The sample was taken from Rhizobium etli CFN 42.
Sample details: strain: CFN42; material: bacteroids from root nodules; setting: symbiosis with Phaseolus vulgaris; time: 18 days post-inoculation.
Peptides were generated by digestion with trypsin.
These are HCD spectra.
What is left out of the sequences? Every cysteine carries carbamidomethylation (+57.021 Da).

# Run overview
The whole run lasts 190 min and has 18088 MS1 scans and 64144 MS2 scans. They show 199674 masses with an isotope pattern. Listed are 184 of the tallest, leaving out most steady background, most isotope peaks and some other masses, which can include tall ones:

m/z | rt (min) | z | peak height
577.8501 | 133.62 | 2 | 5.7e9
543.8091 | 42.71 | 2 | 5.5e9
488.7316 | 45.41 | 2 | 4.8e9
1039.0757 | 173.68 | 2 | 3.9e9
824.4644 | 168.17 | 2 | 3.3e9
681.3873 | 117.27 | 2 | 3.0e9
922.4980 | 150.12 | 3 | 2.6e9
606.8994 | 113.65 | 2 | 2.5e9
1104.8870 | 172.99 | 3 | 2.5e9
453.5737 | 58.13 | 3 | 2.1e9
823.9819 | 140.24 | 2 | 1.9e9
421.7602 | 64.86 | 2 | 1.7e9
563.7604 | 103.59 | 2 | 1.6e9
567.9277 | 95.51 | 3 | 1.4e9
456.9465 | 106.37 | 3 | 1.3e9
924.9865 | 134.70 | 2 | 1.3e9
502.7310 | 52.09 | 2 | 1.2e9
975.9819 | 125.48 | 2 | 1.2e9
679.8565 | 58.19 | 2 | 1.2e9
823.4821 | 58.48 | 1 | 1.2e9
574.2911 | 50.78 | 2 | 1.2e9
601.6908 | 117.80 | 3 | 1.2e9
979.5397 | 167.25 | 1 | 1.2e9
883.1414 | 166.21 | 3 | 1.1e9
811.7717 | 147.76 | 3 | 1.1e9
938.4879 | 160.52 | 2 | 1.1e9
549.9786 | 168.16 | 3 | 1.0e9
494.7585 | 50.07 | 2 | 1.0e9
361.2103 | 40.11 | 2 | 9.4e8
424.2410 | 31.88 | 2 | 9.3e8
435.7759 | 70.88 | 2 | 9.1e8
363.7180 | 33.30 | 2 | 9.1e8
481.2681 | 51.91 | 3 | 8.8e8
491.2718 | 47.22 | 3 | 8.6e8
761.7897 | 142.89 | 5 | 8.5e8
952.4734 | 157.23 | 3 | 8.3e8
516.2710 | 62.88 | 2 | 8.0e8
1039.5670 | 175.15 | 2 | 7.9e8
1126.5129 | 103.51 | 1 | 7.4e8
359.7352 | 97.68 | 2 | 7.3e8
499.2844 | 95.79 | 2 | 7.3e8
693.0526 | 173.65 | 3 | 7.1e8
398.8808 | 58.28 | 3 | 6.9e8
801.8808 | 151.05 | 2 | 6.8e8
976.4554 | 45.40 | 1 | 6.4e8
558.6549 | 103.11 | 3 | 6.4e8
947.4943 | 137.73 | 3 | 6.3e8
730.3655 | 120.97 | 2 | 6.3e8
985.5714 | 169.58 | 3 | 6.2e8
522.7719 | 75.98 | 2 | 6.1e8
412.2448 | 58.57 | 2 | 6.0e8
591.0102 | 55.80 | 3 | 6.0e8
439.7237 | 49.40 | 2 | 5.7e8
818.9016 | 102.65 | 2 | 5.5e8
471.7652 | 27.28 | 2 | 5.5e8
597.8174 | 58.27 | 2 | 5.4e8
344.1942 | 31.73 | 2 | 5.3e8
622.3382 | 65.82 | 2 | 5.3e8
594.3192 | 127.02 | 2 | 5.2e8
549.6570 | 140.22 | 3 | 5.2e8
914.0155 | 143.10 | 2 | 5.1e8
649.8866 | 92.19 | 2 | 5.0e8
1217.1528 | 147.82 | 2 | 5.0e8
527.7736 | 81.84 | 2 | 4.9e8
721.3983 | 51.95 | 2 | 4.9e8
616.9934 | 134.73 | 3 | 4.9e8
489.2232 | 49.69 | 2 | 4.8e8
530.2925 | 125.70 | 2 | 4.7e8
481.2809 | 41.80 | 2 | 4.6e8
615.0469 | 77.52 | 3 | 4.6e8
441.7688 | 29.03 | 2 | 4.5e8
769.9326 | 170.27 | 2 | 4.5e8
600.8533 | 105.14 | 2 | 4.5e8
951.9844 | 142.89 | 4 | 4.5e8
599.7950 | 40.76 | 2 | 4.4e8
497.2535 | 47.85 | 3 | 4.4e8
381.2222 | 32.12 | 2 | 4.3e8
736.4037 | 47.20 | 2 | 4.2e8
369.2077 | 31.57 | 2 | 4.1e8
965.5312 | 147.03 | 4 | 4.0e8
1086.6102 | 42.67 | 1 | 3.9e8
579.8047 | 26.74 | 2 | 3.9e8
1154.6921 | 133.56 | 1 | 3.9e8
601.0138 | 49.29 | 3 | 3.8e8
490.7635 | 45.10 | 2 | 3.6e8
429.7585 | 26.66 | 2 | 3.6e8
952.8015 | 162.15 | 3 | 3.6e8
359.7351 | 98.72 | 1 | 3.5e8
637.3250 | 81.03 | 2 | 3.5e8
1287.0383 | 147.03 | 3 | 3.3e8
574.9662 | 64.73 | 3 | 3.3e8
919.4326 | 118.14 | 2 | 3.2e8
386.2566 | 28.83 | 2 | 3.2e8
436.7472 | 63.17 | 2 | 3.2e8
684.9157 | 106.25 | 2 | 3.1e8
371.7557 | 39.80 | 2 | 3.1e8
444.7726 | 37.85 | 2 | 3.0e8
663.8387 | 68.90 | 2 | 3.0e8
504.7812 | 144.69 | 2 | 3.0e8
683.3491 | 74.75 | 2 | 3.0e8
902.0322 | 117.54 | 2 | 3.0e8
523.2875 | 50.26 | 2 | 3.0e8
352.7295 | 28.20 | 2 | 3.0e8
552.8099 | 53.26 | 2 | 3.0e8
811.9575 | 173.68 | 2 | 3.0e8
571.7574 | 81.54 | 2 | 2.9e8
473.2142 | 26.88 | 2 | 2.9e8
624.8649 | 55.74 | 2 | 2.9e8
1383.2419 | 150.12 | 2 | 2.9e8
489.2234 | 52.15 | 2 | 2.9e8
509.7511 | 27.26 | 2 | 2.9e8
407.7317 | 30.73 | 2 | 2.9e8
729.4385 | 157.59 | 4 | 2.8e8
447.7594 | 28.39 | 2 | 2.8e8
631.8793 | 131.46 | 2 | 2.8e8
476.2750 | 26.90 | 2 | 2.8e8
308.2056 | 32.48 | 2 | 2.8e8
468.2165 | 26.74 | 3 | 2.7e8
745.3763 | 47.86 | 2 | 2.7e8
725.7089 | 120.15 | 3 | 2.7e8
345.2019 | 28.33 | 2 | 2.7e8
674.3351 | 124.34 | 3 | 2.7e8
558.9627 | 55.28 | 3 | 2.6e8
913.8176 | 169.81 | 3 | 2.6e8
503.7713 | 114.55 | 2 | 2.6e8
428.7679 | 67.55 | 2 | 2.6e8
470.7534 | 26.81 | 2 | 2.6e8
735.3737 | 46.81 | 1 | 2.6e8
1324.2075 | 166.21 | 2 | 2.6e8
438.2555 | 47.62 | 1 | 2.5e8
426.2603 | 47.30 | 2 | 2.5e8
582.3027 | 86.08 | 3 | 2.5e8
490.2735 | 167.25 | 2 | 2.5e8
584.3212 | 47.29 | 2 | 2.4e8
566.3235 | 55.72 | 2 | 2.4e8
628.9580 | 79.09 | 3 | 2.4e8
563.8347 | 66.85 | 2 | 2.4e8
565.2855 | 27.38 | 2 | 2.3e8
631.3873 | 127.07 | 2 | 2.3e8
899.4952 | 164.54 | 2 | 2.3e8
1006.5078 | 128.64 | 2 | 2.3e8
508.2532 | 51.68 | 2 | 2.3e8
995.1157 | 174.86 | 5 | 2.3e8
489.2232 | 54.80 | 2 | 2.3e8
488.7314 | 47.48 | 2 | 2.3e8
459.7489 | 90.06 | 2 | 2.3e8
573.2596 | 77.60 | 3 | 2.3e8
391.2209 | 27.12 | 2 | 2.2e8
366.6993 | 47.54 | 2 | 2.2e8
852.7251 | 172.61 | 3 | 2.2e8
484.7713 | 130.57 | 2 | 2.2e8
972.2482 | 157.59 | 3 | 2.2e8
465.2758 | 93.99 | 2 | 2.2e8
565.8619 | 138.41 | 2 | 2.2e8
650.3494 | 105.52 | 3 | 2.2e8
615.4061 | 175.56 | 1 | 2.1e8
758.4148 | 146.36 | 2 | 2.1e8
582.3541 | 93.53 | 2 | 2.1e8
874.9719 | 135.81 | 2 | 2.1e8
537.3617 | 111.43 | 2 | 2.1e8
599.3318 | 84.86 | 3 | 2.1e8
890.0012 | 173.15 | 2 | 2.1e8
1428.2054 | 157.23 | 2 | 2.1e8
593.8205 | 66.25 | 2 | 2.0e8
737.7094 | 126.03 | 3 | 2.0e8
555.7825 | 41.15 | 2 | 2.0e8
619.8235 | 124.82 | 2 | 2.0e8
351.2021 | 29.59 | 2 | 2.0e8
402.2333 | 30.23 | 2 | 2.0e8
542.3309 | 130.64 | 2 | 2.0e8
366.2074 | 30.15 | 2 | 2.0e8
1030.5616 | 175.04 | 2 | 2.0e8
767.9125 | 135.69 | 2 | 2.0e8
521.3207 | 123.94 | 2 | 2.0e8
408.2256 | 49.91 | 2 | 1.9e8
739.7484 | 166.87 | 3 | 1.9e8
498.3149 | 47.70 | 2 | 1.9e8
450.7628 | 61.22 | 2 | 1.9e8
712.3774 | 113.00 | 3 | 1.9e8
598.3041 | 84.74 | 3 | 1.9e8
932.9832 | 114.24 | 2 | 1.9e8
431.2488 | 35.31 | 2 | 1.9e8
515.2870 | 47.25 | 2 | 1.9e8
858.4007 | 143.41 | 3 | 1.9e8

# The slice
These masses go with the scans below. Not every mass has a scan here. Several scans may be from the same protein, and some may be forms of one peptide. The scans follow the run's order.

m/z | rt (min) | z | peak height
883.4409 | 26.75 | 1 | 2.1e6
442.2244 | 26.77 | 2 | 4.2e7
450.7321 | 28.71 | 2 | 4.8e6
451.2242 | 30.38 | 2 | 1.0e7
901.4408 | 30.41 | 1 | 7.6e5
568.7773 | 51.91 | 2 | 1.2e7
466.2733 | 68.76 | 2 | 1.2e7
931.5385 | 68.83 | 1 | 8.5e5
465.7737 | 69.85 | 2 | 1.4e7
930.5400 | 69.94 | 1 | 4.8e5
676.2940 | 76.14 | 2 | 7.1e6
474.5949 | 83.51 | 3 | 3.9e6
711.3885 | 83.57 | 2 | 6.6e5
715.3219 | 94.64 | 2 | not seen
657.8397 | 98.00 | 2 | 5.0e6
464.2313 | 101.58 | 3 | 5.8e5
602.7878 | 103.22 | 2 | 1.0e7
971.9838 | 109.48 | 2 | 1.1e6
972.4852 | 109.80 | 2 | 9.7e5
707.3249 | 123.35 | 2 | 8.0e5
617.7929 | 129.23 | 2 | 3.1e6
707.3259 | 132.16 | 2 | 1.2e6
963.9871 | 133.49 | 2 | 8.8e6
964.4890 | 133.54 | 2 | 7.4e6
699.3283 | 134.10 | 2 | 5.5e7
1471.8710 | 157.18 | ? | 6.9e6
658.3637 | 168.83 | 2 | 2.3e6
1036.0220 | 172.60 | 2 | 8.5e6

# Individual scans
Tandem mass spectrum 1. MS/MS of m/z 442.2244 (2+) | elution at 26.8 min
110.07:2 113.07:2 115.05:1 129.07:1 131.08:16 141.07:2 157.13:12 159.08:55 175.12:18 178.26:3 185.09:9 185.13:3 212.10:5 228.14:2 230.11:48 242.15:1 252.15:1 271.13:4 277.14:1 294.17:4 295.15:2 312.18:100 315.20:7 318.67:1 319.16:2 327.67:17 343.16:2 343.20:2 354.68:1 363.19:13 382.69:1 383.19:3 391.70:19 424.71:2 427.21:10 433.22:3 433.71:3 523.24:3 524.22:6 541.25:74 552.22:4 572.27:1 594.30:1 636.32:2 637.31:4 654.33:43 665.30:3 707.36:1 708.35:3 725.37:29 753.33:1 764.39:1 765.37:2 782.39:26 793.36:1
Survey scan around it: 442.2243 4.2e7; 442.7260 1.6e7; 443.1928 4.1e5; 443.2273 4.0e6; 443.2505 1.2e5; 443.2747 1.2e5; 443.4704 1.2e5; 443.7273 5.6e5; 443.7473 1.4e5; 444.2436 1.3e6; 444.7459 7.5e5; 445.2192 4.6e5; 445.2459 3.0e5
Peak labels:
312.18 y2
541.25 y4
159.08 b2
230.11 b3
654.33 y5
725.37 y6
782.39 y7
391.70 y7^2
175.12 y1
327.67 y5^2
131.08 a2
363.19 y6^2
157.13 int AI-CO
427.21 y3
315.20 a4
524.22 y4-NH3
212.10 b3-H2O
271.13 y4^2
294.17 y2-H2O
637.31 y5-NH3
523.24 y4-H2O
433.71 parent-NH3^2
185.13 int AI
433.22 parent-H2O^2
708.35 y6-NH3
383.19 y7-NH3^2
295.15 y2-NH3
765.37 y7-NH3
110.07 immonium H
636.32 y5-H2O
319.16 y5-NH3^2
343.20 b4
141.07 b2-H2O
228.14 int IN
343.16 int IND
382.69 y7-H2O^2
129.07 int GA
707.36 y6-H2O
242.15 int GAI
764.39 y7-H2O
572.27 b6
318.67 y5-H2O^2
354.68 y6-NH3^2
Assignment: TGAINDHR [secure]
Source protein: Beta-D-glucoside glucohydrolase (RHE_PD00043, Q8KKX3)

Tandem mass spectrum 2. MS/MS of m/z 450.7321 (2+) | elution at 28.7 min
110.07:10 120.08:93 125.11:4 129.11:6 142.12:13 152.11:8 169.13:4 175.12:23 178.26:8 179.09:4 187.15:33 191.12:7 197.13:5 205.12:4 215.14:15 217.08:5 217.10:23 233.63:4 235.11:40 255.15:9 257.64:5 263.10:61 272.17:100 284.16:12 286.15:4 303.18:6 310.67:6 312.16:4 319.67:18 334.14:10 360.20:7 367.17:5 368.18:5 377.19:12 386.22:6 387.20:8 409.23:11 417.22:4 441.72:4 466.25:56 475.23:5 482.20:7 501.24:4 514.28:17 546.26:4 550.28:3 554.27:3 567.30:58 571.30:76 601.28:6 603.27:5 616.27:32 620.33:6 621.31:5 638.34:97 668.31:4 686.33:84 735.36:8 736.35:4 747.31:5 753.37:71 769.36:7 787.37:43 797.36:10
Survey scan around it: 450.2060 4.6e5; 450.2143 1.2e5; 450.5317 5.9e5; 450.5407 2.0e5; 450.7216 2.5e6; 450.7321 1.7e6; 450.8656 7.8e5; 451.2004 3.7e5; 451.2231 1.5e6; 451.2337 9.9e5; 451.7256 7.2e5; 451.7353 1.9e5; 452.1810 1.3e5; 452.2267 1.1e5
Peak labels:
686.33 y7
571.30 y6
787.37 y8
187.15 a2
175.12 y1
514.28 y5
215.14 b2
769.36 y8-H2O
303.18 y3
197.13 b2-H2O
257.64 y5^2
668.31 y7-H2O
286.15 y6^2
417.22 y4
312.16 b3-H2O
554.27 y6-NH3
Assignment: LTDGPNGAR [secure]
Source protein: Beta-D-glucoside glucohydrolase (RHE_PD00043, Q8KKX3)
Likely co-fragmented peptide: FDATGHPR (2+, m/z 450.72): b2 263.10, y2 272.17, b3 334.14, y3 409.23, y4 466.25, y5 567.30, y6 638.34, y7 753.37

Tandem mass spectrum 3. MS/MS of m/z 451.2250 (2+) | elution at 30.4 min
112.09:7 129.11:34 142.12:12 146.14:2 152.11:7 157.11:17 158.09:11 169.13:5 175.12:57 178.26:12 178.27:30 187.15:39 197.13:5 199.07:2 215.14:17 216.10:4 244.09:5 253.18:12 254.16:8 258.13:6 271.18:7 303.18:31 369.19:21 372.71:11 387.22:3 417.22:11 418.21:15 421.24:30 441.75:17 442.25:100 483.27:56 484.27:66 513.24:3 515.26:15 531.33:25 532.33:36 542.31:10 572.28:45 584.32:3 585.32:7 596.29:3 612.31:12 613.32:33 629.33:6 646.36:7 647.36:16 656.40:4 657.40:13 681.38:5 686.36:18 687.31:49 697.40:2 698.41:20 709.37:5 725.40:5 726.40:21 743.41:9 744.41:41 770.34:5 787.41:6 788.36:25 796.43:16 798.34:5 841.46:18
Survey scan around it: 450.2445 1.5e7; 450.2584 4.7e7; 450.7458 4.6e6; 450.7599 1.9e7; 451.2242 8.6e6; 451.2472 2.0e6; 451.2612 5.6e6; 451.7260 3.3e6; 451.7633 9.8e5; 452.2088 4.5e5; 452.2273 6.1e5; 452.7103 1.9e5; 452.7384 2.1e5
Relative to scan 2, the neutral mass is about 0.99 Da heavier. Recurring here: scan 2's b2, y1 and y3. Shifted by that mass, divided by the ion's charge: that scan's y4 to 418.21, y5 to 515.26, y5^2 to 258.13, y6 to 572.28, y7 to 687.31.
Peak labels:
175.12 y1
687.31 y7
572.28 y6
187.15 a2
303.18 y3
788.36 y8
157.11 y1-H2O
215.14 b2
515.26 y5
418.21 y4
158.09 y1-NH3
112.09 immonium R-NH3
258.13 y5^2
244.09 int N(+0.98)GA
197.13 b2-H2O
770.34 y8-H2O
Assignment: LTDGPN(+0.98)GAR [secure]
Source protein: Beta-D-glucoside glucohydrolase (RHE_PD00043, Q8KKX3)

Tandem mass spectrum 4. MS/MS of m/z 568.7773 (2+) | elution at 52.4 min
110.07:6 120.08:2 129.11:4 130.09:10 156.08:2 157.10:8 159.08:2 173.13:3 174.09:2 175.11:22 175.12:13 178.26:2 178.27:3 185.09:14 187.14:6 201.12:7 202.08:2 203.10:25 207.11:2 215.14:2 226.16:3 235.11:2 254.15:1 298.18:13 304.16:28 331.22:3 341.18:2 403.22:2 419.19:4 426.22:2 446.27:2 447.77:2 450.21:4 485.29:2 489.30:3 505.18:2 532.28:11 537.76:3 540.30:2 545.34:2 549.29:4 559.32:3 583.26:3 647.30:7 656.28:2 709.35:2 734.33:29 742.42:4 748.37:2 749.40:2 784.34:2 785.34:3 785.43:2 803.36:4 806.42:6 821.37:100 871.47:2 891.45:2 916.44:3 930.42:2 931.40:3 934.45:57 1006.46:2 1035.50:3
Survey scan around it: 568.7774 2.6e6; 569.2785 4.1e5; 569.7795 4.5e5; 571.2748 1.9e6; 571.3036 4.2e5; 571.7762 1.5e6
Peak labels:
821.37 y7
934.45 y8
734.33 y6
304.16 y2
203.10 b2
175.11 a2
185.09 b2-H2O
298.18 b3-H2O
175.12 y1
532.28 y4
201.12 int IS
647.30 y5
187.14 int TI-CO
803.36 y7-H2O
419.19 y3
173.13 int IS-CO
1035.50 y9
916.44 y8-H2O
215.14 int TI
403.22 b4
Assignment: TTISSDIDER [secure]
Source protein: Beta-D-glucoside glucohydrolase (RHE_PD00043, Q8KKX3)

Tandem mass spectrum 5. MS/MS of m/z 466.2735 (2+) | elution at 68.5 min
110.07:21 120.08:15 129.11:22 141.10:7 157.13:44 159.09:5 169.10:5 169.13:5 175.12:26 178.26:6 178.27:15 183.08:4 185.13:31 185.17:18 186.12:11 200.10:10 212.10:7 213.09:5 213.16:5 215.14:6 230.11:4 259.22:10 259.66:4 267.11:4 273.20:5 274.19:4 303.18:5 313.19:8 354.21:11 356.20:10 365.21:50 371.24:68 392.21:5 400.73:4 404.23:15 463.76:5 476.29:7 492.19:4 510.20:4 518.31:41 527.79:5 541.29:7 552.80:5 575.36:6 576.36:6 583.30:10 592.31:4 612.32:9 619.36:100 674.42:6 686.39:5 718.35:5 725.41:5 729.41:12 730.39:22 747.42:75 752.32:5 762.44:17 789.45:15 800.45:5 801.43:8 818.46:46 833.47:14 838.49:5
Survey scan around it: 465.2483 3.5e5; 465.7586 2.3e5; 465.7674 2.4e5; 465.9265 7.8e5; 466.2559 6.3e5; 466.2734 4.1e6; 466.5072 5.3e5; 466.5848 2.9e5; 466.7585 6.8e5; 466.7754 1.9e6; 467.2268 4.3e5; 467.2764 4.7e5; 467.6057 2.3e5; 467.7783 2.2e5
Peak labels:
619.36 y5
747.42 y6
371.24 y3
365.21 y6-H2O^2
818.46 y7
157.13 a2
518.31 y4
185.13 b2
175.12 y1
730.39 y6-NH3
120.08 immonium F
729.41 y6-H2O
354.21 y3-NH3
200.10 int AQ
313.19 b3
801.43 y7-NH3
212.10 int QT-H2O
800.45 y7-H2O
274.19 y2
400.73 y7-H2O^2
259.66 y4^2
230.11 int QT
Assignment: LAQTFPVR [secure]
Source protein: Beta-D-glucoside glucohydrolase (RHE_PD00043, Q8KKX3)
Likely co-fragmented peptide: LVEAGHDVVTISR (3+, m/z 465.93): b2 213.16, y4 476.29, y5 575.36, y6 674.42, y7 789.45

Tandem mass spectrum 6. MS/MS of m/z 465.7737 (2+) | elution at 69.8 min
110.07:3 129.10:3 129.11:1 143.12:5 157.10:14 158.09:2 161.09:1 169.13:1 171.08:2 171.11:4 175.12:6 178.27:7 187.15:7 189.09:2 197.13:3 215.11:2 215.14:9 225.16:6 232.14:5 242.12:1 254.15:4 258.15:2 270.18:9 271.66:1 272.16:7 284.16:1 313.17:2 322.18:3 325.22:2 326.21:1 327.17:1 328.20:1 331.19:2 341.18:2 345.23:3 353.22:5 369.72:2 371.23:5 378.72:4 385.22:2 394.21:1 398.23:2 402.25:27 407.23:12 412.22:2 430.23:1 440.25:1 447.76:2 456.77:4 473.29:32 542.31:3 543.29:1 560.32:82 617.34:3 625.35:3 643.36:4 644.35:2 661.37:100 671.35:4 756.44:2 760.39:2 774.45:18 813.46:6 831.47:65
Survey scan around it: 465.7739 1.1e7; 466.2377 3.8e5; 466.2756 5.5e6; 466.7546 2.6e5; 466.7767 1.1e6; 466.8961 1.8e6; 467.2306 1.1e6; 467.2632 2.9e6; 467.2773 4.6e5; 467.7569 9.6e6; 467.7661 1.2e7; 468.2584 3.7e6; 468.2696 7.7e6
Peak labels:
661.37 y7
560.32 y6
831.47 y9
473.29 y5
402.25 y4
774.45 y8
157.10 b2
407.23 y9-H2O^2
270.18 b3
215.14 int LT
272.16 int GLT
187.15 int LT-CO
813.46 y9-H2O
175.12 y1
353.22 b4-H2O
371.23 b4
143.12 int GL-CO
232.14 y2
378.72 y8-H2O^2
456.77 parent-H2O^2
254.15 int GLT-H2O
643.36 y7-H2O
171.11 int GL
197.13 int LT-H2O
129.10 a2
345.23 y3
542.31 y6-H2O
322.18 y7-H2O^2
331.19 y7^2
215.11 y2-NH3
756.44 b9
385.22 y4-NH3
158.09 y1-NH3
189.09 int TS
644.35 y7-NH3
171.08 int TS-H2O
271.66 y6-H2O^2
161.09 int TS-CO
440.25 b5-H2O
543.29 y6-NH3
328.20 y3-NH3
Assignment: VGLTSAGLGR [secure]
Source protein: Beta-D-glucoside glucohydrolase (RHE_PD00043, Q8KKX3)

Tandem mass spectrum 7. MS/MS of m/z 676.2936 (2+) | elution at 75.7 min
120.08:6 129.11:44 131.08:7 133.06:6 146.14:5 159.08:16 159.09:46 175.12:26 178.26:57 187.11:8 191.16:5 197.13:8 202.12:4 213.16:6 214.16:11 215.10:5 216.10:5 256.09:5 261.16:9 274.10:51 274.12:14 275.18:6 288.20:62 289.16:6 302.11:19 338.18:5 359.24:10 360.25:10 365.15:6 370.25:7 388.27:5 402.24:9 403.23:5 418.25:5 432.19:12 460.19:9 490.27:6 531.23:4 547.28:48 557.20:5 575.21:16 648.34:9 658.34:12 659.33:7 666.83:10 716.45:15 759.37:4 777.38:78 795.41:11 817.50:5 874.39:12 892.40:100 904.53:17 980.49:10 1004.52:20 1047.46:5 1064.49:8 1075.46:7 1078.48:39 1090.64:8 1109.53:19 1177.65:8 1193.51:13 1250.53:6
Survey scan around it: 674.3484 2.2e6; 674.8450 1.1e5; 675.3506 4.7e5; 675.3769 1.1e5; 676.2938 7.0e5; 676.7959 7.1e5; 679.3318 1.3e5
Peak labels:
892.40 y8
777.38 y7
288.20 y2
274.10 b3
547.28 y5
159.09 immonium W
1078.48 y9
175.12 y1
302.11 int DW
159.08 b2
575.21 b5
274.12 int DW-CO
1193.51 y10
432.19 a4
874.39 y8-H2O
460.19 b4
131.08 a2
490.27 y4
1250.53 y11
557.20 b5-H2O
256.09 b3-H2O
403.23 y3
531.23 y9-NH3^2
759.37 y7-H2O
Assignment: TGDWDTEGSDLR [secure]
Source protein: Beta-D-glucoside glucohydrolase (RHE_PD00043, Q8KKX3)

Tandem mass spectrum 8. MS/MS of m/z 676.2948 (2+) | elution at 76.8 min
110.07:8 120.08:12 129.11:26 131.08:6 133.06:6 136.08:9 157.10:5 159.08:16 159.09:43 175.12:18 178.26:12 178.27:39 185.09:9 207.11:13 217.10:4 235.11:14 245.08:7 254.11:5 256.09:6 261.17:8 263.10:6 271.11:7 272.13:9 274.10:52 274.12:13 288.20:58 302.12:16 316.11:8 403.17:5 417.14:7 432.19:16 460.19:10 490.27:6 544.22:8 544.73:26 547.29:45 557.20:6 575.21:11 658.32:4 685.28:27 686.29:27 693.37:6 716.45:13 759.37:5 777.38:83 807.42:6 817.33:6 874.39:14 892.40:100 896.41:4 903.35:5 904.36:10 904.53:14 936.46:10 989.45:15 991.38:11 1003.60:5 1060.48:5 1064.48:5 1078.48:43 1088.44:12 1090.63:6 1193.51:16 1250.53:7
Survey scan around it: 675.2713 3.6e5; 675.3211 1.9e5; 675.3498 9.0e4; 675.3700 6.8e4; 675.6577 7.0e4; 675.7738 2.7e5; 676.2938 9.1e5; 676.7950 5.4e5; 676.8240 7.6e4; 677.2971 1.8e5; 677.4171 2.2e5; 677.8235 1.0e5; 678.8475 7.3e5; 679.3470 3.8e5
Same precursor as scan 7. Recurring here: that scan's y2, y4, y5, y7, y8, y9, y10 and y11.
Peak labels:
892.40 y8
777.38 y7
288.20 y2
274.10 b3
547.29 y5
159.09 immonium W
1078.48 y9
175.12 y1
159.08 b2
1193.51 y10
432.19 a4
302.12 int DW
874.39 y8-H2O
274.12 int DW-CO
575.21 b5
460.19 b4
1250.53 y11
417.14 int DWD
131.08 a2
557.20 b5-H2O
256.09 b3-H2O
490.27 y4
403.17 int WDT
759.37 y7-H2O
1060.48 y9-H2O
658.32 y6-H2O
Assignment: TGDWDTEGSDLR [secure]
Source protein: Beta-D-glucoside glucohydrolase (RHE_PD00043, Q8KKX3)

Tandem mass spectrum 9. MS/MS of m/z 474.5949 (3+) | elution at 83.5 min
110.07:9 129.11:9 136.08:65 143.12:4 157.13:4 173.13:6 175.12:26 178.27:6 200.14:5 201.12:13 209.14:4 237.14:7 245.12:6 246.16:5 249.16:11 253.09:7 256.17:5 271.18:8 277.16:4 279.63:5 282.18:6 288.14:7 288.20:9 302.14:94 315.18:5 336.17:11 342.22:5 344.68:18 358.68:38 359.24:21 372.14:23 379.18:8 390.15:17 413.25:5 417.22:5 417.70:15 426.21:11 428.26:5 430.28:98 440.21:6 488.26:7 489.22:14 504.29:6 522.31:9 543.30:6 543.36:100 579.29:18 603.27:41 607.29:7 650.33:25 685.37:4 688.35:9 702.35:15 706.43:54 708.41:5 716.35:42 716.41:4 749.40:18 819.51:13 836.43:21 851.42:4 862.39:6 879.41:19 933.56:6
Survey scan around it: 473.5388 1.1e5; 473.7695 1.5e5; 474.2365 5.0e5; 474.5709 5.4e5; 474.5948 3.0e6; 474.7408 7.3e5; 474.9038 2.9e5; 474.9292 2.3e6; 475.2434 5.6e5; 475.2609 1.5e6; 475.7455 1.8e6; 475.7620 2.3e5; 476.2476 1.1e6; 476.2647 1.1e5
Peak labels:
543.36 y5
430.28 y4
302.14 b5^2
136.08 immonium Y
706.43 y6
716.35 b6
603.27 b5
358.68 b6^2
175.12 y1
372.14 b3-H2O
359.24 y3
879.41 b7
390.15 b3
489.22 b4
819.51 y7
249.16 int LY-CO
288.20 y2
110.07 immonium H
688.35 a6
271.18 y2-NH3
237.14 int HV
253.09 b2
933.56 y8
440.21 b7^2
245.12 b4^2
862.39 b7-NH3
256.17 int IAA
342.22 y3-NH3
413.25 y4-NH3
851.42 a7
209.14 int HV-CO
277.16 int LY
Assignment: HDHVNLYIAAIR [secure]
Source protein: Beta-D-glucoside glucohydrolase (RHE_PD00043, Q8KKX3)

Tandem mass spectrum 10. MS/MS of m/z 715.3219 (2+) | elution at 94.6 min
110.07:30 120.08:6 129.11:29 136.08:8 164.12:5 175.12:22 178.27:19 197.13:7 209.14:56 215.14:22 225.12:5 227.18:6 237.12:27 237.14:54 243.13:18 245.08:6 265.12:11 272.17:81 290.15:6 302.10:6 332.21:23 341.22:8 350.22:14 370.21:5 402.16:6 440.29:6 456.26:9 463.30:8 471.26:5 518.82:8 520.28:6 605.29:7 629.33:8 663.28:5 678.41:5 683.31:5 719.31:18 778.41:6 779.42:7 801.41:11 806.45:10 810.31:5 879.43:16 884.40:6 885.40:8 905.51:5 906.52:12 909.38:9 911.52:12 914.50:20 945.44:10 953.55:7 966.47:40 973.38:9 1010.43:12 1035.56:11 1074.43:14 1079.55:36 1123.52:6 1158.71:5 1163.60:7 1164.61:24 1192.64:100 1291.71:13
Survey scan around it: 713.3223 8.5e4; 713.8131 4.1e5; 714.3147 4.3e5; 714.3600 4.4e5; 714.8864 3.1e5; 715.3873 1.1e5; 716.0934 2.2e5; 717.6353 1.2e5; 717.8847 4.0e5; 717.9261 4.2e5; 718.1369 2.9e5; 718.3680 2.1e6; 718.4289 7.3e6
Peak labels:
272.17 y2
175.12 y1
215.14 a2
243.13 b2
1074.43 y8
1010.43 y8-CH4SO
973.38 y7
909.38 y7-CH4SO
136.08 immonium Y
1123.52 y9-CH4SO
225.12 b2-H2O
810.31 y6
663.28 y5
Assignment: ELLTYM(+15.99)M(+15.99)EDPR [secure]
Source protein: Phosphate-specific transport system accessory protein PhoU (phoU, Q2KCV4)

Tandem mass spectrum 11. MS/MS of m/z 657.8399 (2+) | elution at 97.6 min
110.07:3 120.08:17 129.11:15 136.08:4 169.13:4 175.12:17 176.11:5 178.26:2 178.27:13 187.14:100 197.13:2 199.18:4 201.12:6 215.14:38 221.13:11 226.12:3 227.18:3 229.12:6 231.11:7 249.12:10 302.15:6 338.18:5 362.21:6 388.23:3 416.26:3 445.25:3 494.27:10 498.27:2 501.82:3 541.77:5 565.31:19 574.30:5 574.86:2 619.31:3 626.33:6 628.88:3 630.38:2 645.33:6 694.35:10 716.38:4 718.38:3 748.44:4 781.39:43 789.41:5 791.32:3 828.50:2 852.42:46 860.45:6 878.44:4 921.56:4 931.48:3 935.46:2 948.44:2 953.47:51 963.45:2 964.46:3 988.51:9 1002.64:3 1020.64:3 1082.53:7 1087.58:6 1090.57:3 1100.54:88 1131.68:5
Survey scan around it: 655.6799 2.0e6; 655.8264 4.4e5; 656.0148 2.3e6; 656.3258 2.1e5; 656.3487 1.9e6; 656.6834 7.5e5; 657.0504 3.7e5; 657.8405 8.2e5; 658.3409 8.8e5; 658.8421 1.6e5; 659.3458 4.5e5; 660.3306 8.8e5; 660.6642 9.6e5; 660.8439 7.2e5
Peak labels:
187.14 a2
1100.54 y10
953.47 y9
852.42 y8
781.39 y7
215.14 b2
565.31 y5
120.08 immonium F
175.12 y1
221.13 int FT-CO
494.27 y4
249.12 int FT
694.35 y6
1082.53 y10-H2O
231.11 int FT-H2O
362.21 b3
541.77 y10-H2O^2
338.18 y2
136.08 immonium Y
445.25 b4-H2O
935.46 y9-H2O
197.13 b2-H2O
Assignment: TIFTASEAGVYR [secure]
Source protein: Beta-D-glucoside glucohydrolase (RHE_PD00043, Q8KKX3)

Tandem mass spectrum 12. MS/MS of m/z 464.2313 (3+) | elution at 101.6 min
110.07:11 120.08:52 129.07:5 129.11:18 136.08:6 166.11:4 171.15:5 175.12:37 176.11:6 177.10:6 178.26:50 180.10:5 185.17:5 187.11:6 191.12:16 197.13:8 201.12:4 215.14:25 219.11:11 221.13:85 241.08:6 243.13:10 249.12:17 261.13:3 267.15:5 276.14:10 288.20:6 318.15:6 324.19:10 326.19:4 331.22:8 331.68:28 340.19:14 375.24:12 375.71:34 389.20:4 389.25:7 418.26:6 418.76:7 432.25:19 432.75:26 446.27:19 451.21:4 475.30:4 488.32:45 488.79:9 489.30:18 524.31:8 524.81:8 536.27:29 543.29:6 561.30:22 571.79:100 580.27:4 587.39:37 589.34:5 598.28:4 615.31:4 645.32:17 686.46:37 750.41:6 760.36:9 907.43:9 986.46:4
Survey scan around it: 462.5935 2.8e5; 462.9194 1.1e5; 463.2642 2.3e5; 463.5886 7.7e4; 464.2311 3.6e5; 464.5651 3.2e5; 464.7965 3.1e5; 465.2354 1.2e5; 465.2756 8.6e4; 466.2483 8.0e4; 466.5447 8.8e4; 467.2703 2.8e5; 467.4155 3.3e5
Peak labels:
571.79 y9^2
221.13 a2
120.08 immonium F
175.12 y1
536.27 y8^2
331.68 y5^2
645.32 y10^2
249.12 b2
191.12 int FA-CO
219.11 int FA
760.36 y6-NH3
907.43 y7-NH3
331.22 y2
166.11 y2^2
389.20 y6^2
Assignment: TFAFFDTTERR [secure]
Source protein: Beta-D-glucoside glucohydrolase (RHE_PD00043, Q8KKX3)
Likely co-fragmented peptide: EIVVLTVR (2+, m/z 464.80): b2 243.13, y3 375.24, y4 488.32, y5 587.39, y6 686.46

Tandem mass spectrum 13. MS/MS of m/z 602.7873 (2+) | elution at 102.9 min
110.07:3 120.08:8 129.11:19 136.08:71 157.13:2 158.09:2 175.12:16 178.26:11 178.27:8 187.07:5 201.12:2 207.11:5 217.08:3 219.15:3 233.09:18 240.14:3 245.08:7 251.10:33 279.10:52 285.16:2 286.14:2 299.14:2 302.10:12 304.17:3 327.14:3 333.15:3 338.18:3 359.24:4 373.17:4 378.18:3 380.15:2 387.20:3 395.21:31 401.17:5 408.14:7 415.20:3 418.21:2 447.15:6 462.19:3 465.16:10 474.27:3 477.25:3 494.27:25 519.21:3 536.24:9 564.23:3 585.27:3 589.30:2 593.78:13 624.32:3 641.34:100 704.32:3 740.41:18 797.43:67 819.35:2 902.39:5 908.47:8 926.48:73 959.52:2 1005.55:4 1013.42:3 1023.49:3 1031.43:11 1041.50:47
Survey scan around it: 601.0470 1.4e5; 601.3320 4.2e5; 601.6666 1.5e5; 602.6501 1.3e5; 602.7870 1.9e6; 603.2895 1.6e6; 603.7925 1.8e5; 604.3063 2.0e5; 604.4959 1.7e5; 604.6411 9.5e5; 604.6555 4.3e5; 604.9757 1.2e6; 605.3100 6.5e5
Peak labels:
641.34 y5
926.48 y8
136.08 immonium Y
797.43 y7
279.10 b2
1041.50 y9
251.10 a2
395.21 y3
494.27 y4
740.41 y6
175.12 y1
593.78 parent-H2O^2
302.10 int DEG
465.16 b4
536.24 a5
908.47 y8-H2O
120.08 immonium F
408.14 b3
245.08 int DE
447.15 b4-H2O
401.17 int DEGV
187.07 int EG
624.32 y5-NH3
217.08 int DE-CO
304.17 int GVF
477.25 y4-NH3
338.18 y2
378.18 y3-NH3
1023.49 y9-H2O
564.23 b5
286.14 int EGV
380.15 a3
158.09 y1-NH3
Assignment: YDEGVFVGYR [secure]
Source protein: Beta-D-glucoside glucohydrolase (RHE_PD00043, Q8KKX3)

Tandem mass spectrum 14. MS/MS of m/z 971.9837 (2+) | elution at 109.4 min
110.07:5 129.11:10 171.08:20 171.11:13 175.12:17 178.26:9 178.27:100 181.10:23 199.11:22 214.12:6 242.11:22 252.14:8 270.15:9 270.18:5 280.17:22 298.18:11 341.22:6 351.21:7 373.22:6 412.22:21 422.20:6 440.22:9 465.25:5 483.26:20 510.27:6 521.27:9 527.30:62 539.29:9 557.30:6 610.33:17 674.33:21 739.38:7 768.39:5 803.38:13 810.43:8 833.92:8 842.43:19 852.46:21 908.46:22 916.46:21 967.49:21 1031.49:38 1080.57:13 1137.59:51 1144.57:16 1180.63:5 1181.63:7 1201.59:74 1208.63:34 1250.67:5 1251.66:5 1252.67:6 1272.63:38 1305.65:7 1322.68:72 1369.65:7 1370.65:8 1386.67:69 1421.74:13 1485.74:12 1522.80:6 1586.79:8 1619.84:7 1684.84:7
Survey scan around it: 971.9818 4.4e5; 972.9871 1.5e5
Peak labels:
1201.59 y11
1322.68 y13-CH4SO
1386.67 y13
527.30 y5
1137.59 y11-CH4SO
1272.63 y12
1031.49 y9
1208.63 y12-CH4SO
181.10 int PT-H2O
280.17 int PTV-H2O
199.11 int PT
242.11 b3-H2O
674.33 y6
916.46 y8
852.46 y8-CH4SO
412.22 int PTVN
967.49 y9-CH4SO
483.26 int PTVNA
171.08 b2-H2O
842.43 y16^2
175.12 y1
610.33 y6-CH4SO
1144.57 y10
803.38 y7
171.11 int GL
1080.57 y10-CH4SO
1421.74 y14-CH4SO
1485.74 y14
298.18 int PTV
270.15 int TAP
539.29 b6-H2O
440.22 b5-H2O
833.92 y16-NH3^2
252.14 int PGP
1370.65 y13-NH3 13C
810.43 y16-CH4SO^2
1586.79 y15
1369.65 y13-NH3
739.38 y7-CH4SO
1619.84 y16-CH4SO
557.30 b6
214.12 int VN
373.22 y3
510.27 y5-NH3
1522.80 y15-CH4SO
Assignment: STAPTVNAGLDLEM(+15.99)PGPTR [secure]
Source protein: Beta-D-glucoside glucohydrolase (RHE_PD00043, Q8KKX3)

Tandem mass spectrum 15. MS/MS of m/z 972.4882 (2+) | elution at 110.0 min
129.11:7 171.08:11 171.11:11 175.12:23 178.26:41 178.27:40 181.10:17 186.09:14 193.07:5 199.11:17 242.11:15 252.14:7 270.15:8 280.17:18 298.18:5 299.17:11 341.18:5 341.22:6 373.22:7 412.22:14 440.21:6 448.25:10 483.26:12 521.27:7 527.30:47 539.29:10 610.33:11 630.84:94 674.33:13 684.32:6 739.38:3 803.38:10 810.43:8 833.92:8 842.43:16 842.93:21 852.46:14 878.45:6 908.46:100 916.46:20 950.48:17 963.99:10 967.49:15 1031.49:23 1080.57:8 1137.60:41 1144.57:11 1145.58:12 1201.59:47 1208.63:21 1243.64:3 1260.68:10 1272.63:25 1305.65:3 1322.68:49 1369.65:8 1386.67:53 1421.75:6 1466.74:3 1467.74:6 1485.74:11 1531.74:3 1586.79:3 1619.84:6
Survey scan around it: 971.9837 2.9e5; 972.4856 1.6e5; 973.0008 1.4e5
Peak labels:
1386.67 y13
1322.68 y13-CH4SO
527.30 y5
1201.59 y11
1137.60 y11-CH4SO
1272.63 y12
1031.49 y9
175.12 y1
1208.63 y12-CH4SO
842.93 y16^2 13C
916.46 y8
280.17 int PTV-H2O
842.43 y16^2
967.49 y9-CH4SO
242.11 b3-H2O
412.22 int PTVN
852.46 y8-CH4SO
674.33 y6
483.26 int PTVNA
1145.58 y10 13C
171.08 b2-H2O
610.33 y6-CH4SO
1144.57 y10
1485.74 y14
803.38 y7
539.29 b6-H2O
1080.57 y10-CH4SO
270.15 int TAP
1369.65 y13-NH3
833.92 y16-NH3^2
810.43 y16-CH4SO^2
373.22 y3
252.14 int PGP
440.21 b5-H2O
1421.75 y14-CH4SO
1619.84 y16-CH4SO
1467.74 y14-H2O
298.18 int PTV
1586.79 y15
739.38 y7-CH4SO
Assignment: STAPTVNAGLDLEM(+15.99)PGPTR as its M+1 isotope [secure]
Source protein: Beta-D-glucoside glucohydrolase (RHE_PD00043, Q8KKX3)

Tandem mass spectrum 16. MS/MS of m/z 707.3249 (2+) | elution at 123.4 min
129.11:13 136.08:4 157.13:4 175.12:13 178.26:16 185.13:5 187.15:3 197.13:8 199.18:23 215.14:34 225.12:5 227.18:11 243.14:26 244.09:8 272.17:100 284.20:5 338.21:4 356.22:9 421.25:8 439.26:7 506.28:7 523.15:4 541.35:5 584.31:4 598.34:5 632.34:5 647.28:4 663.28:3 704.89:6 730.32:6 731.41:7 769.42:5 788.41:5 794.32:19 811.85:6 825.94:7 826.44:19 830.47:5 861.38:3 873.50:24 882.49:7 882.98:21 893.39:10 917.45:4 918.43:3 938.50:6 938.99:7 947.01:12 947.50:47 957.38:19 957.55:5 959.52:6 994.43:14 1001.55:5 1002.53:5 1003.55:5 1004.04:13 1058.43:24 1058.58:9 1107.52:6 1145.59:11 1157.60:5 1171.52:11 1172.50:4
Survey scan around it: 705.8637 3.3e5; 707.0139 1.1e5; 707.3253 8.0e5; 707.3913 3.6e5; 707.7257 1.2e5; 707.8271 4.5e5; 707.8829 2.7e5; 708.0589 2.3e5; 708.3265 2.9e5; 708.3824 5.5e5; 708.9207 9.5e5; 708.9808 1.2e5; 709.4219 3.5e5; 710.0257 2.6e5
Against scan 10, this peptide measures about 15.99 Da lighter. Recurring here: scan 10's b2, y1, y2 and y5. Shifted by that mass: that scan's y6 to 794.32, y7 to 957.38, y8 to 1058.43.
Peak labels:
272.17 y2
215.14 a2
243.14 b2
1058.43 y8
957.38 y7
794.32 y6
994.43 y8-CH4SO
175.12 y1
1171.52 y9
893.39 y7-CH4SO
356.22 b3
439.26 b4-H2O
730.32 y6-CH4SO
1107.52 y9-CH4SO
225.12 b2-H2O
136.08 immonium Y
338.21 b3-H2O
523.15 int MM(+15.99)ED
663.28 y5
Assignment: ELLTYMM(+15.99)EDPR [favoured] or ELLTYM(+15.99)MEDPR [outside chance]
Source protein: Phosphate-specific transport system accessory protein PhoU (phoU, Q2KCV4)
Likely co-fragmented peptide: DGALGQPVFINAGR (2+, m/z 707.88): b3 244.09, y8 873.50, y9 1001.55, y10 1058.58

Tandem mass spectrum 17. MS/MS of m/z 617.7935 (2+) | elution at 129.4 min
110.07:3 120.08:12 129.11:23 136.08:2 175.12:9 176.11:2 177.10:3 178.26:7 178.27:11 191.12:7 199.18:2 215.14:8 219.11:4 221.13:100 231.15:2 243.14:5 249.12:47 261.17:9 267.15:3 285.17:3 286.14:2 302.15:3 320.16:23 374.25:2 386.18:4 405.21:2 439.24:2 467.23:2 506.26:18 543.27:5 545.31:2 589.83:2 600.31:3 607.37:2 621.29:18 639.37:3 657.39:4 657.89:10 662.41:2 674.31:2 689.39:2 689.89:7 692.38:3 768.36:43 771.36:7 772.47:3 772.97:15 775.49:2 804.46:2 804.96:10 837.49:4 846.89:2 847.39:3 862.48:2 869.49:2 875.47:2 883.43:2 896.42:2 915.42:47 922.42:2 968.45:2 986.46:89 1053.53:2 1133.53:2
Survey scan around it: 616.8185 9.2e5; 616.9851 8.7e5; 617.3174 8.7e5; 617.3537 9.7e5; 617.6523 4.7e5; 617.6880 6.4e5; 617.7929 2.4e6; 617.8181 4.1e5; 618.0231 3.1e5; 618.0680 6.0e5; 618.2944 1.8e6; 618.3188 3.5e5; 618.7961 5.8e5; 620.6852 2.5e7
Peak labels:
221.13 a2
986.46 y8
249.12 b2
915.42 y7
768.36 y6
320.16 b3
621.29 y5
506.26 y4
120.08 immonium F
175.12 y1
191.12 int FA-CO
219.11 int FA
302.15 b3-H2O
439.24 a4
405.21 y3
968.45 y8-H2O
467.23 b4
1133.53 y9
Assignment: TFAFFDTTER [secure]
Source protein: Beta-D-glucoside glucohydrolase (RHE_PD00043, Q8KKX3)

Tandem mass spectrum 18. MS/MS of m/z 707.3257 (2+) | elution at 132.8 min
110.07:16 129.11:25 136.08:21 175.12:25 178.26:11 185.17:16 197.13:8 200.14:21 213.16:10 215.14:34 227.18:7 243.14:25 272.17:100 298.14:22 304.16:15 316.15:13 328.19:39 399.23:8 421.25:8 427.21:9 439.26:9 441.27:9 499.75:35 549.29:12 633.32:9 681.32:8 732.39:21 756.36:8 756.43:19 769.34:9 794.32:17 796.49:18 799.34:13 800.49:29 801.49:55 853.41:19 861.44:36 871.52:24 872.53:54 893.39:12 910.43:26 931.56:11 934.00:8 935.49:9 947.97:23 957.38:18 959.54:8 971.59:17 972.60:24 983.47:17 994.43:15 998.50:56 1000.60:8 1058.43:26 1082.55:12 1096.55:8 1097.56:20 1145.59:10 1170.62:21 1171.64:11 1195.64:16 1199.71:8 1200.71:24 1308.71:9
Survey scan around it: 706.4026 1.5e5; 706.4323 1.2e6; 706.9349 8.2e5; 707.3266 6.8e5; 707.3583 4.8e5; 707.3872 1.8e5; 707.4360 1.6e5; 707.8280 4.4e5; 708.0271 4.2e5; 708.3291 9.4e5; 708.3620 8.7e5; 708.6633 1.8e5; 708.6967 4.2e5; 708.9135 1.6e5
Relative to scan 10, this peptide measures about 15.99 Da lighter. Recurring here: scan 10's b2, y1 and y2. Moved by the same mass: that scan's y6 to 794.32, y7 to 957.38, y8 to 1058.43.
Peak labels:
272.17 y2
215.14 a2
1058.43 y8
243.14 b2
175.12 y1
136.08 immonium Y
957.38 y7
794.32 y6
994.43 y8-CH4SO
893.39 y7-CH4SO
439.26 b4-H2O
Assignment: ELLTYMM(+15.99)EDPR [uncertain] or ELLTYM(+15.99)MEDPR [uncertain]
Source protein: Phosphate-specific transport system accessory protein PhoU (phoU, Q2KCV4)

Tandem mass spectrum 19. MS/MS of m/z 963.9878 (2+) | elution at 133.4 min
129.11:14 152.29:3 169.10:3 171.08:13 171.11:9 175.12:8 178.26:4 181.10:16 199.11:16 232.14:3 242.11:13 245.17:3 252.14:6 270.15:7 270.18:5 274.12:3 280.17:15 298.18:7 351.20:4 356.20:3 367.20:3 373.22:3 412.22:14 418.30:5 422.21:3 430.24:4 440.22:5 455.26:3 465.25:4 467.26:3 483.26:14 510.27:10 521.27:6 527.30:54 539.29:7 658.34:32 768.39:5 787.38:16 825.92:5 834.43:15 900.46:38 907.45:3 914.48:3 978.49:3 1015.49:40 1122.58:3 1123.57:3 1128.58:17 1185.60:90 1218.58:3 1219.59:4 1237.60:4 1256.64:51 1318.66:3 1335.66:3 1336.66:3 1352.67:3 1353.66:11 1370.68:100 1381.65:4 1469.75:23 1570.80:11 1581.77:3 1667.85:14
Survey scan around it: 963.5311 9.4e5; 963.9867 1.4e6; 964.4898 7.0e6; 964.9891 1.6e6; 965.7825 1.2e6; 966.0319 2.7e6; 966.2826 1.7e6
Relative to scan 14, the neutral mass is about 15.99 Da lighter. Shared peaks include that scan's y1, y3 and y5. Shifted by that mass: scan 14's y6 to 658.34, y7 to 787.38, y8 to 900.46, y9 to 1015.49, y10 to 1128.58.
Peak labels:
1370.68 y13
1185.60 y11
527.30 y5
1256.64 y12
1015.49 y9
900.46 y8
658.34 y6
1469.75 y14
1128.58 y10
787.38 y7
181.10 int PT-H2O
199.11 int PT
280.17 int PTV-H2O
834.43 y16^2
1667.85 y16
412.22 int PTVN
483.26 int PTVNA
171.08 b2-H2O
242.11 b3-H2O
1570.80 y15
1353.66 y13-NH3
510.27 y5-NH3
171.11 int GL
175.12 y1
298.18 int PTV
539.29 b6-H2O
270.15 int TAP
252.14 int PGP
440.22 b5-H2O
825.92 y16-NH3^2
430.24 y4
356.20 y3-NH3
373.22 y3
1123.57 b12-NH3
169.10 int AP
1352.67 y13-H2O
1122.58 b12-H2O
Assignment: STAPTVNAGLDLEMPGPTR [secure]
Source protein: Beta-D-glucoside glucohydrolase (RHE_PD00043, Q8KKX3)

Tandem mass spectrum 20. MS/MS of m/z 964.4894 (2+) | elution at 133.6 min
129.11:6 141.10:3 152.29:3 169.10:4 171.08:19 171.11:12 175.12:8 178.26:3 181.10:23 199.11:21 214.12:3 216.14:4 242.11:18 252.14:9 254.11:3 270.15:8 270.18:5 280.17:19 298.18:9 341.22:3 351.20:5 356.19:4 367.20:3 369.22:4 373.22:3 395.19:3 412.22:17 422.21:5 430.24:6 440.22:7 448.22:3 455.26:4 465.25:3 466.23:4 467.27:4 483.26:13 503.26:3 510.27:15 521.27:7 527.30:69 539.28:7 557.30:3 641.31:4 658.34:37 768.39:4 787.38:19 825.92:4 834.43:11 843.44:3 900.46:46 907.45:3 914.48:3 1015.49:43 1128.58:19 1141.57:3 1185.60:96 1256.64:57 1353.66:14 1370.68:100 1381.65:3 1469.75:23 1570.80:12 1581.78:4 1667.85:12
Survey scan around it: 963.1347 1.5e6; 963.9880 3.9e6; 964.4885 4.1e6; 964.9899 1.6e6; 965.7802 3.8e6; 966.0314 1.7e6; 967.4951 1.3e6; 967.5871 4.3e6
Peak labels:
1370.68 y13
1185.60 y11
527.30 y5
1256.64 y12
900.46 y8
1015.49 y9
658.34 y6
1469.75 y14
181.10 int PT-H2O
199.11 int PT
787.38 y7
280.17 int PTV-H2O
171.08 b2-H2O
1128.58 y10
242.11 b3-H2O
412.22 int PTVN
510.27 y5-NH3
1353.66 y13-NH3
483.26 int PTVNA
171.11 int GL
1667.85 y16
1570.80 y15
834.43 y16^2
298.18 int PTV
252.14 int PGP
270.15 int TAP
175.12 y1
539.28 b6-H2O
440.22 b5-H2O
430.24 y4
169.10 int AP
825.92 y16-NH3^2
641.31 y6-NH3
356.19 y3-NH3
369.22 int APTV
214.12 int VN
373.22 y3
557.30 b6
141.10 int AP-CO
Assignment: STAPTVNAGLDLEMPGPTR as its M+1 isotope [secure]
Source protein: Beta-D-glucoside glucohydrolase (RHE_PD00043, Q8KKX3)

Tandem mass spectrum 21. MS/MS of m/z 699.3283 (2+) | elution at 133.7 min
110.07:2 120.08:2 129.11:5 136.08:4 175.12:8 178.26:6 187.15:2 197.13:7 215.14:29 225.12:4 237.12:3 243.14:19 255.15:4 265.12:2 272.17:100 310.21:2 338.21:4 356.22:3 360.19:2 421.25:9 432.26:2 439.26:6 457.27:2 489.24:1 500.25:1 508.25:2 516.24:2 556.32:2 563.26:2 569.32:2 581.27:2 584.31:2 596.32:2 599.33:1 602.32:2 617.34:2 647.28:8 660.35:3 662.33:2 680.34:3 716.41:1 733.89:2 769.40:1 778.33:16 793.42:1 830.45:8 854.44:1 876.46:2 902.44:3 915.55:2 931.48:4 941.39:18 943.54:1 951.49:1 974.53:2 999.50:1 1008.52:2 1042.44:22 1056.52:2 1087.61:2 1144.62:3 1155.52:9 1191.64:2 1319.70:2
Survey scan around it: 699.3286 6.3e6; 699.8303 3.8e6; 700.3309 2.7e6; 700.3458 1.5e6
Against scan 10, the neutral mass is about 31.99 Da lighter. The peaks in common include that scan's b2, y1 and y2. Moved by the same mass: scan 10's y6 to 778.33, y7 to 941.39, y8 to 1042.44.
Peak labels:
272.17 y2
215.14 a2
1042.44 y8
243.14 b2
941.39 y7
778.33 y6
1155.52 y9
647.28 y5
175.12 y1
439.26 b4-H2O
225.12 b2-H2O
136.08 immonium Y
255.15 y2-NH3
338.21 b3-H2O
356.22 b3
237.12 int TY-CO
265.12 int TY
516.24 y4
602.32 b5-H2O
457.27 b4
Assignment: ELLTYMMEDPR [secure]
Source protein: Phosphate-specific transport system accessory protein PhoU (phoU, Q2KCV4)

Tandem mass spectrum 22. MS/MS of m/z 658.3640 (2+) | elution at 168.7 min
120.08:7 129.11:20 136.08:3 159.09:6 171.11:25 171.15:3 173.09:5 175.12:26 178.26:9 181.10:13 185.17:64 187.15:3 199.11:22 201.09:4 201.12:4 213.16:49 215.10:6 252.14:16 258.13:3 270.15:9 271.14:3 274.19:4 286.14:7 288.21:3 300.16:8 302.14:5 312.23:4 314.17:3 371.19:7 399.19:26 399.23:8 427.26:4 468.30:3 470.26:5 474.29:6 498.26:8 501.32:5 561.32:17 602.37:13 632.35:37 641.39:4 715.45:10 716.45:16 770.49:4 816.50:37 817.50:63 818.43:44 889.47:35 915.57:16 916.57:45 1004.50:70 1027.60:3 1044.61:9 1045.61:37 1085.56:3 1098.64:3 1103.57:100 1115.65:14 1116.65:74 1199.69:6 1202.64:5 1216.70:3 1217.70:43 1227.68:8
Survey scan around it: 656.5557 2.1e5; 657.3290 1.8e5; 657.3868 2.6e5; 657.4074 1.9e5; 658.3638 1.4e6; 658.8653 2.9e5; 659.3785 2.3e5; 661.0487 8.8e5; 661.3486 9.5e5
Peak labels:
1103.57 y9
1004.50 y8
185.17 a2
213.16 b2
818.43 y6
632.35 y5
889.47 y7
175.12 y1
561.32 y4
286.14 int VDA
215.10 int VD
474.29 y3
159.09 immonium W
1202.64 y10
427.26 b4
312.23 b3
1085.56 y9-H2O
314.17 int VVD
288.21 y2
258.13 int AW
Assignment: LVVDAWASWIR [secure]
Source protein: Beta-D-glucoside glucohydrolase (RHE_PD00043, Q8KKX3)

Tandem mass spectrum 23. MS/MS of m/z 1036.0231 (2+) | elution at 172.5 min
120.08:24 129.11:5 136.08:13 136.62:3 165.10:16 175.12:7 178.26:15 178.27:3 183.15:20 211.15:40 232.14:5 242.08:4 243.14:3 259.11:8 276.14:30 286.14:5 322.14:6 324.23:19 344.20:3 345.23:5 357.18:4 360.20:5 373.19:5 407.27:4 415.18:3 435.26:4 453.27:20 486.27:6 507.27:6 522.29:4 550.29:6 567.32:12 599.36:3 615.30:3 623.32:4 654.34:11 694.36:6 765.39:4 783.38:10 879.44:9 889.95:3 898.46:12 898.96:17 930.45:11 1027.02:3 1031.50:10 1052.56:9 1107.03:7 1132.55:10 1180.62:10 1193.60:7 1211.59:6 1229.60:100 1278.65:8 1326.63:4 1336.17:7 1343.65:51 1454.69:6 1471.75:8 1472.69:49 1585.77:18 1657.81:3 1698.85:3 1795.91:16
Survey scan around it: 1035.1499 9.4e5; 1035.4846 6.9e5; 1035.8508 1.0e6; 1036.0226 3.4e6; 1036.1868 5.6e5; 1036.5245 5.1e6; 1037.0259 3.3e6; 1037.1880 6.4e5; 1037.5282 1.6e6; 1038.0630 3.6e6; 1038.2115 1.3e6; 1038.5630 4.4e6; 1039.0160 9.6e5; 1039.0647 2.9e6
Peak labels:
1229.60 y10
1343.65 y11
1472.69 y12
211.15 int PL
276.14 b2
120.08 immonium F
183.15 int PL-CO
453.27 int PLIE
324.23 int PLI
1585.77 y13
898.96 y15^2 13C
1795.91 y15
567.32 int PLIEN
898.46 y15^2
930.45 y7
654.34 y5
1031.50 y8
783.38 y6
1132.55 y9
259.11 b2-NH3
175.12 y1
507.27 y4
486.27 b4
1211.59 y10-H2O
360.20 y3
373.19 b3
232.14 y2
1326.63 y11-NH3
357.18 int IEN
1027.02 parent-H2O^2
599.36 b5
615.30 y10^2
889.95 y15-NH3^2
1698.85 y14
243.14 int IE
Assignment: FQPLIENPTTFEFFQGR [secure]
Source protein: Beta-D-glucoside glucohydrolase (RHE_PD00043, Q8KKX3)

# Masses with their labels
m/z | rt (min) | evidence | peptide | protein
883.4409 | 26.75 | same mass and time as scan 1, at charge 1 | TGAINDHR | Beta-D-glucoside glucohydrolase (Q8KKX3)
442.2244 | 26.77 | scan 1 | TGAINDHR | Beta-D-glucoside glucohydrolase (Q8KKX3)
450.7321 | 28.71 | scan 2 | LTDGPNGAR | Beta-D-glucoside glucohydrolase (Q8KKX3)
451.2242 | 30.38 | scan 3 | LTDGPN(+0.98)GAR | Beta-D-glucoside glucohydrolase (Q8KKX3)
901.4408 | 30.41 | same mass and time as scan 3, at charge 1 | LTDGPN(+0.98)GAR | Beta-D-glucoside glucohydrolase (Q8KKX3)
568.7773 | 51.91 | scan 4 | TTISSDIDER | Beta-D-glucoside glucohydrolase (Q8KKX3)
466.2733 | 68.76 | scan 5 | LAQTFPVR | Beta-D-glucoside glucohydrolase (Q8KKX3)
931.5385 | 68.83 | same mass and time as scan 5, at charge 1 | LAQTFPVR | Beta-D-glucoside glucohydrolase (Q8KKX3)
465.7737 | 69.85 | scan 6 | VGLTSAGLGR | Beta-D-glucoside glucohydrolase (Q8KKX3)
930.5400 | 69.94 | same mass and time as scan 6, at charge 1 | VGLTSAGLGR | Beta-D-glucoside glucohydrolase (Q8KKX3)
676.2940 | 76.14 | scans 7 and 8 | TGDWDTEGSDLR | Beta-D-glucoside glucohydrolase (Q8KKX3)
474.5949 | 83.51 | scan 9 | HDHVNLYIAAIR | Beta-D-glucoside glucohydrolase (Q8KKX3)
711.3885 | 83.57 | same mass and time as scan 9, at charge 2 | HDHVNLYIAAIR | Beta-D-glucoside glucohydrolase (Q8KKX3)
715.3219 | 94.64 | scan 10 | ELLTYM(+15.99)M(+15.99)EDPR | phoU
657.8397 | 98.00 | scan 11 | TIFTASEAGVYR | Beta-D-glucoside glucohydrolase (Q8KKX3)
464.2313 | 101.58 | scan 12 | TFAFFDTTERR | Beta-D-glucoside glucohydrolase (Q8KKX3)
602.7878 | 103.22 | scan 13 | YDEGVFVGYR | Beta-D-glucoside glucohydrolase (Q8KKX3)
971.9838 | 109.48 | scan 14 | STAPTVNAGLDLEM(+15.99)PGPTR | Beta-D-glucoside glucohydrolase (Q8KKX3)
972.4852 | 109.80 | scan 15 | STAPTVNAGLDLEM(+15.99)PGPTR as its M+1 isotope | Beta-D-glucoside glucohydrolase (Q8KKX3)
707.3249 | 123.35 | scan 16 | ELLTYMM(+15.99)EDPR (site uncertain) | phoU
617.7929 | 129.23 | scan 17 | TFAFFDTTER | Beta-D-glucoside glucohydrolase (Q8KKX3)
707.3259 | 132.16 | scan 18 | ELLTYMM(+15.99)EDPR (site uncertain) | phoU
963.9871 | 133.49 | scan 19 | STAPTVNAGLDLEMPGPTR | Beta-D-glucoside glucohydrolase (Q8KKX3)
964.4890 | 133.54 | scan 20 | STAPTVNAGLDLEMPGPTR as its M+1 isotope | Beta-D-glucoside glucohydrolase (Q8KKX3)
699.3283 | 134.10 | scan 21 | ELLTYMMEDPR | phoU
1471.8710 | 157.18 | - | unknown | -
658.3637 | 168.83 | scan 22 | LVVDAWASWIR | Beta-D-glucoside glucohydrolase (Q8KKX3)
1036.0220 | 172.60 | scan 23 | FQPLIENPTTFEFFQGR | Beta-D-glucoside glucohydrolase (Q8KKX3)

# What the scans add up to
- Scans 1, 2, 3, 4, 5, 6, 7, 8, 9, 11, 12, 13, 14, 15, 17, 19, 20, 22 and 23: 14 peptides of Beta-D-glucoside glucohydrolase (RHE_PD00043, Q8KKX3). These scans cover residues 41-49, 157-166, 230-248, 282-289, 382-398, 437-458, 465-475, 508-519, 551-562, 633-640, 663-672 and 770-780 of its 814 residues.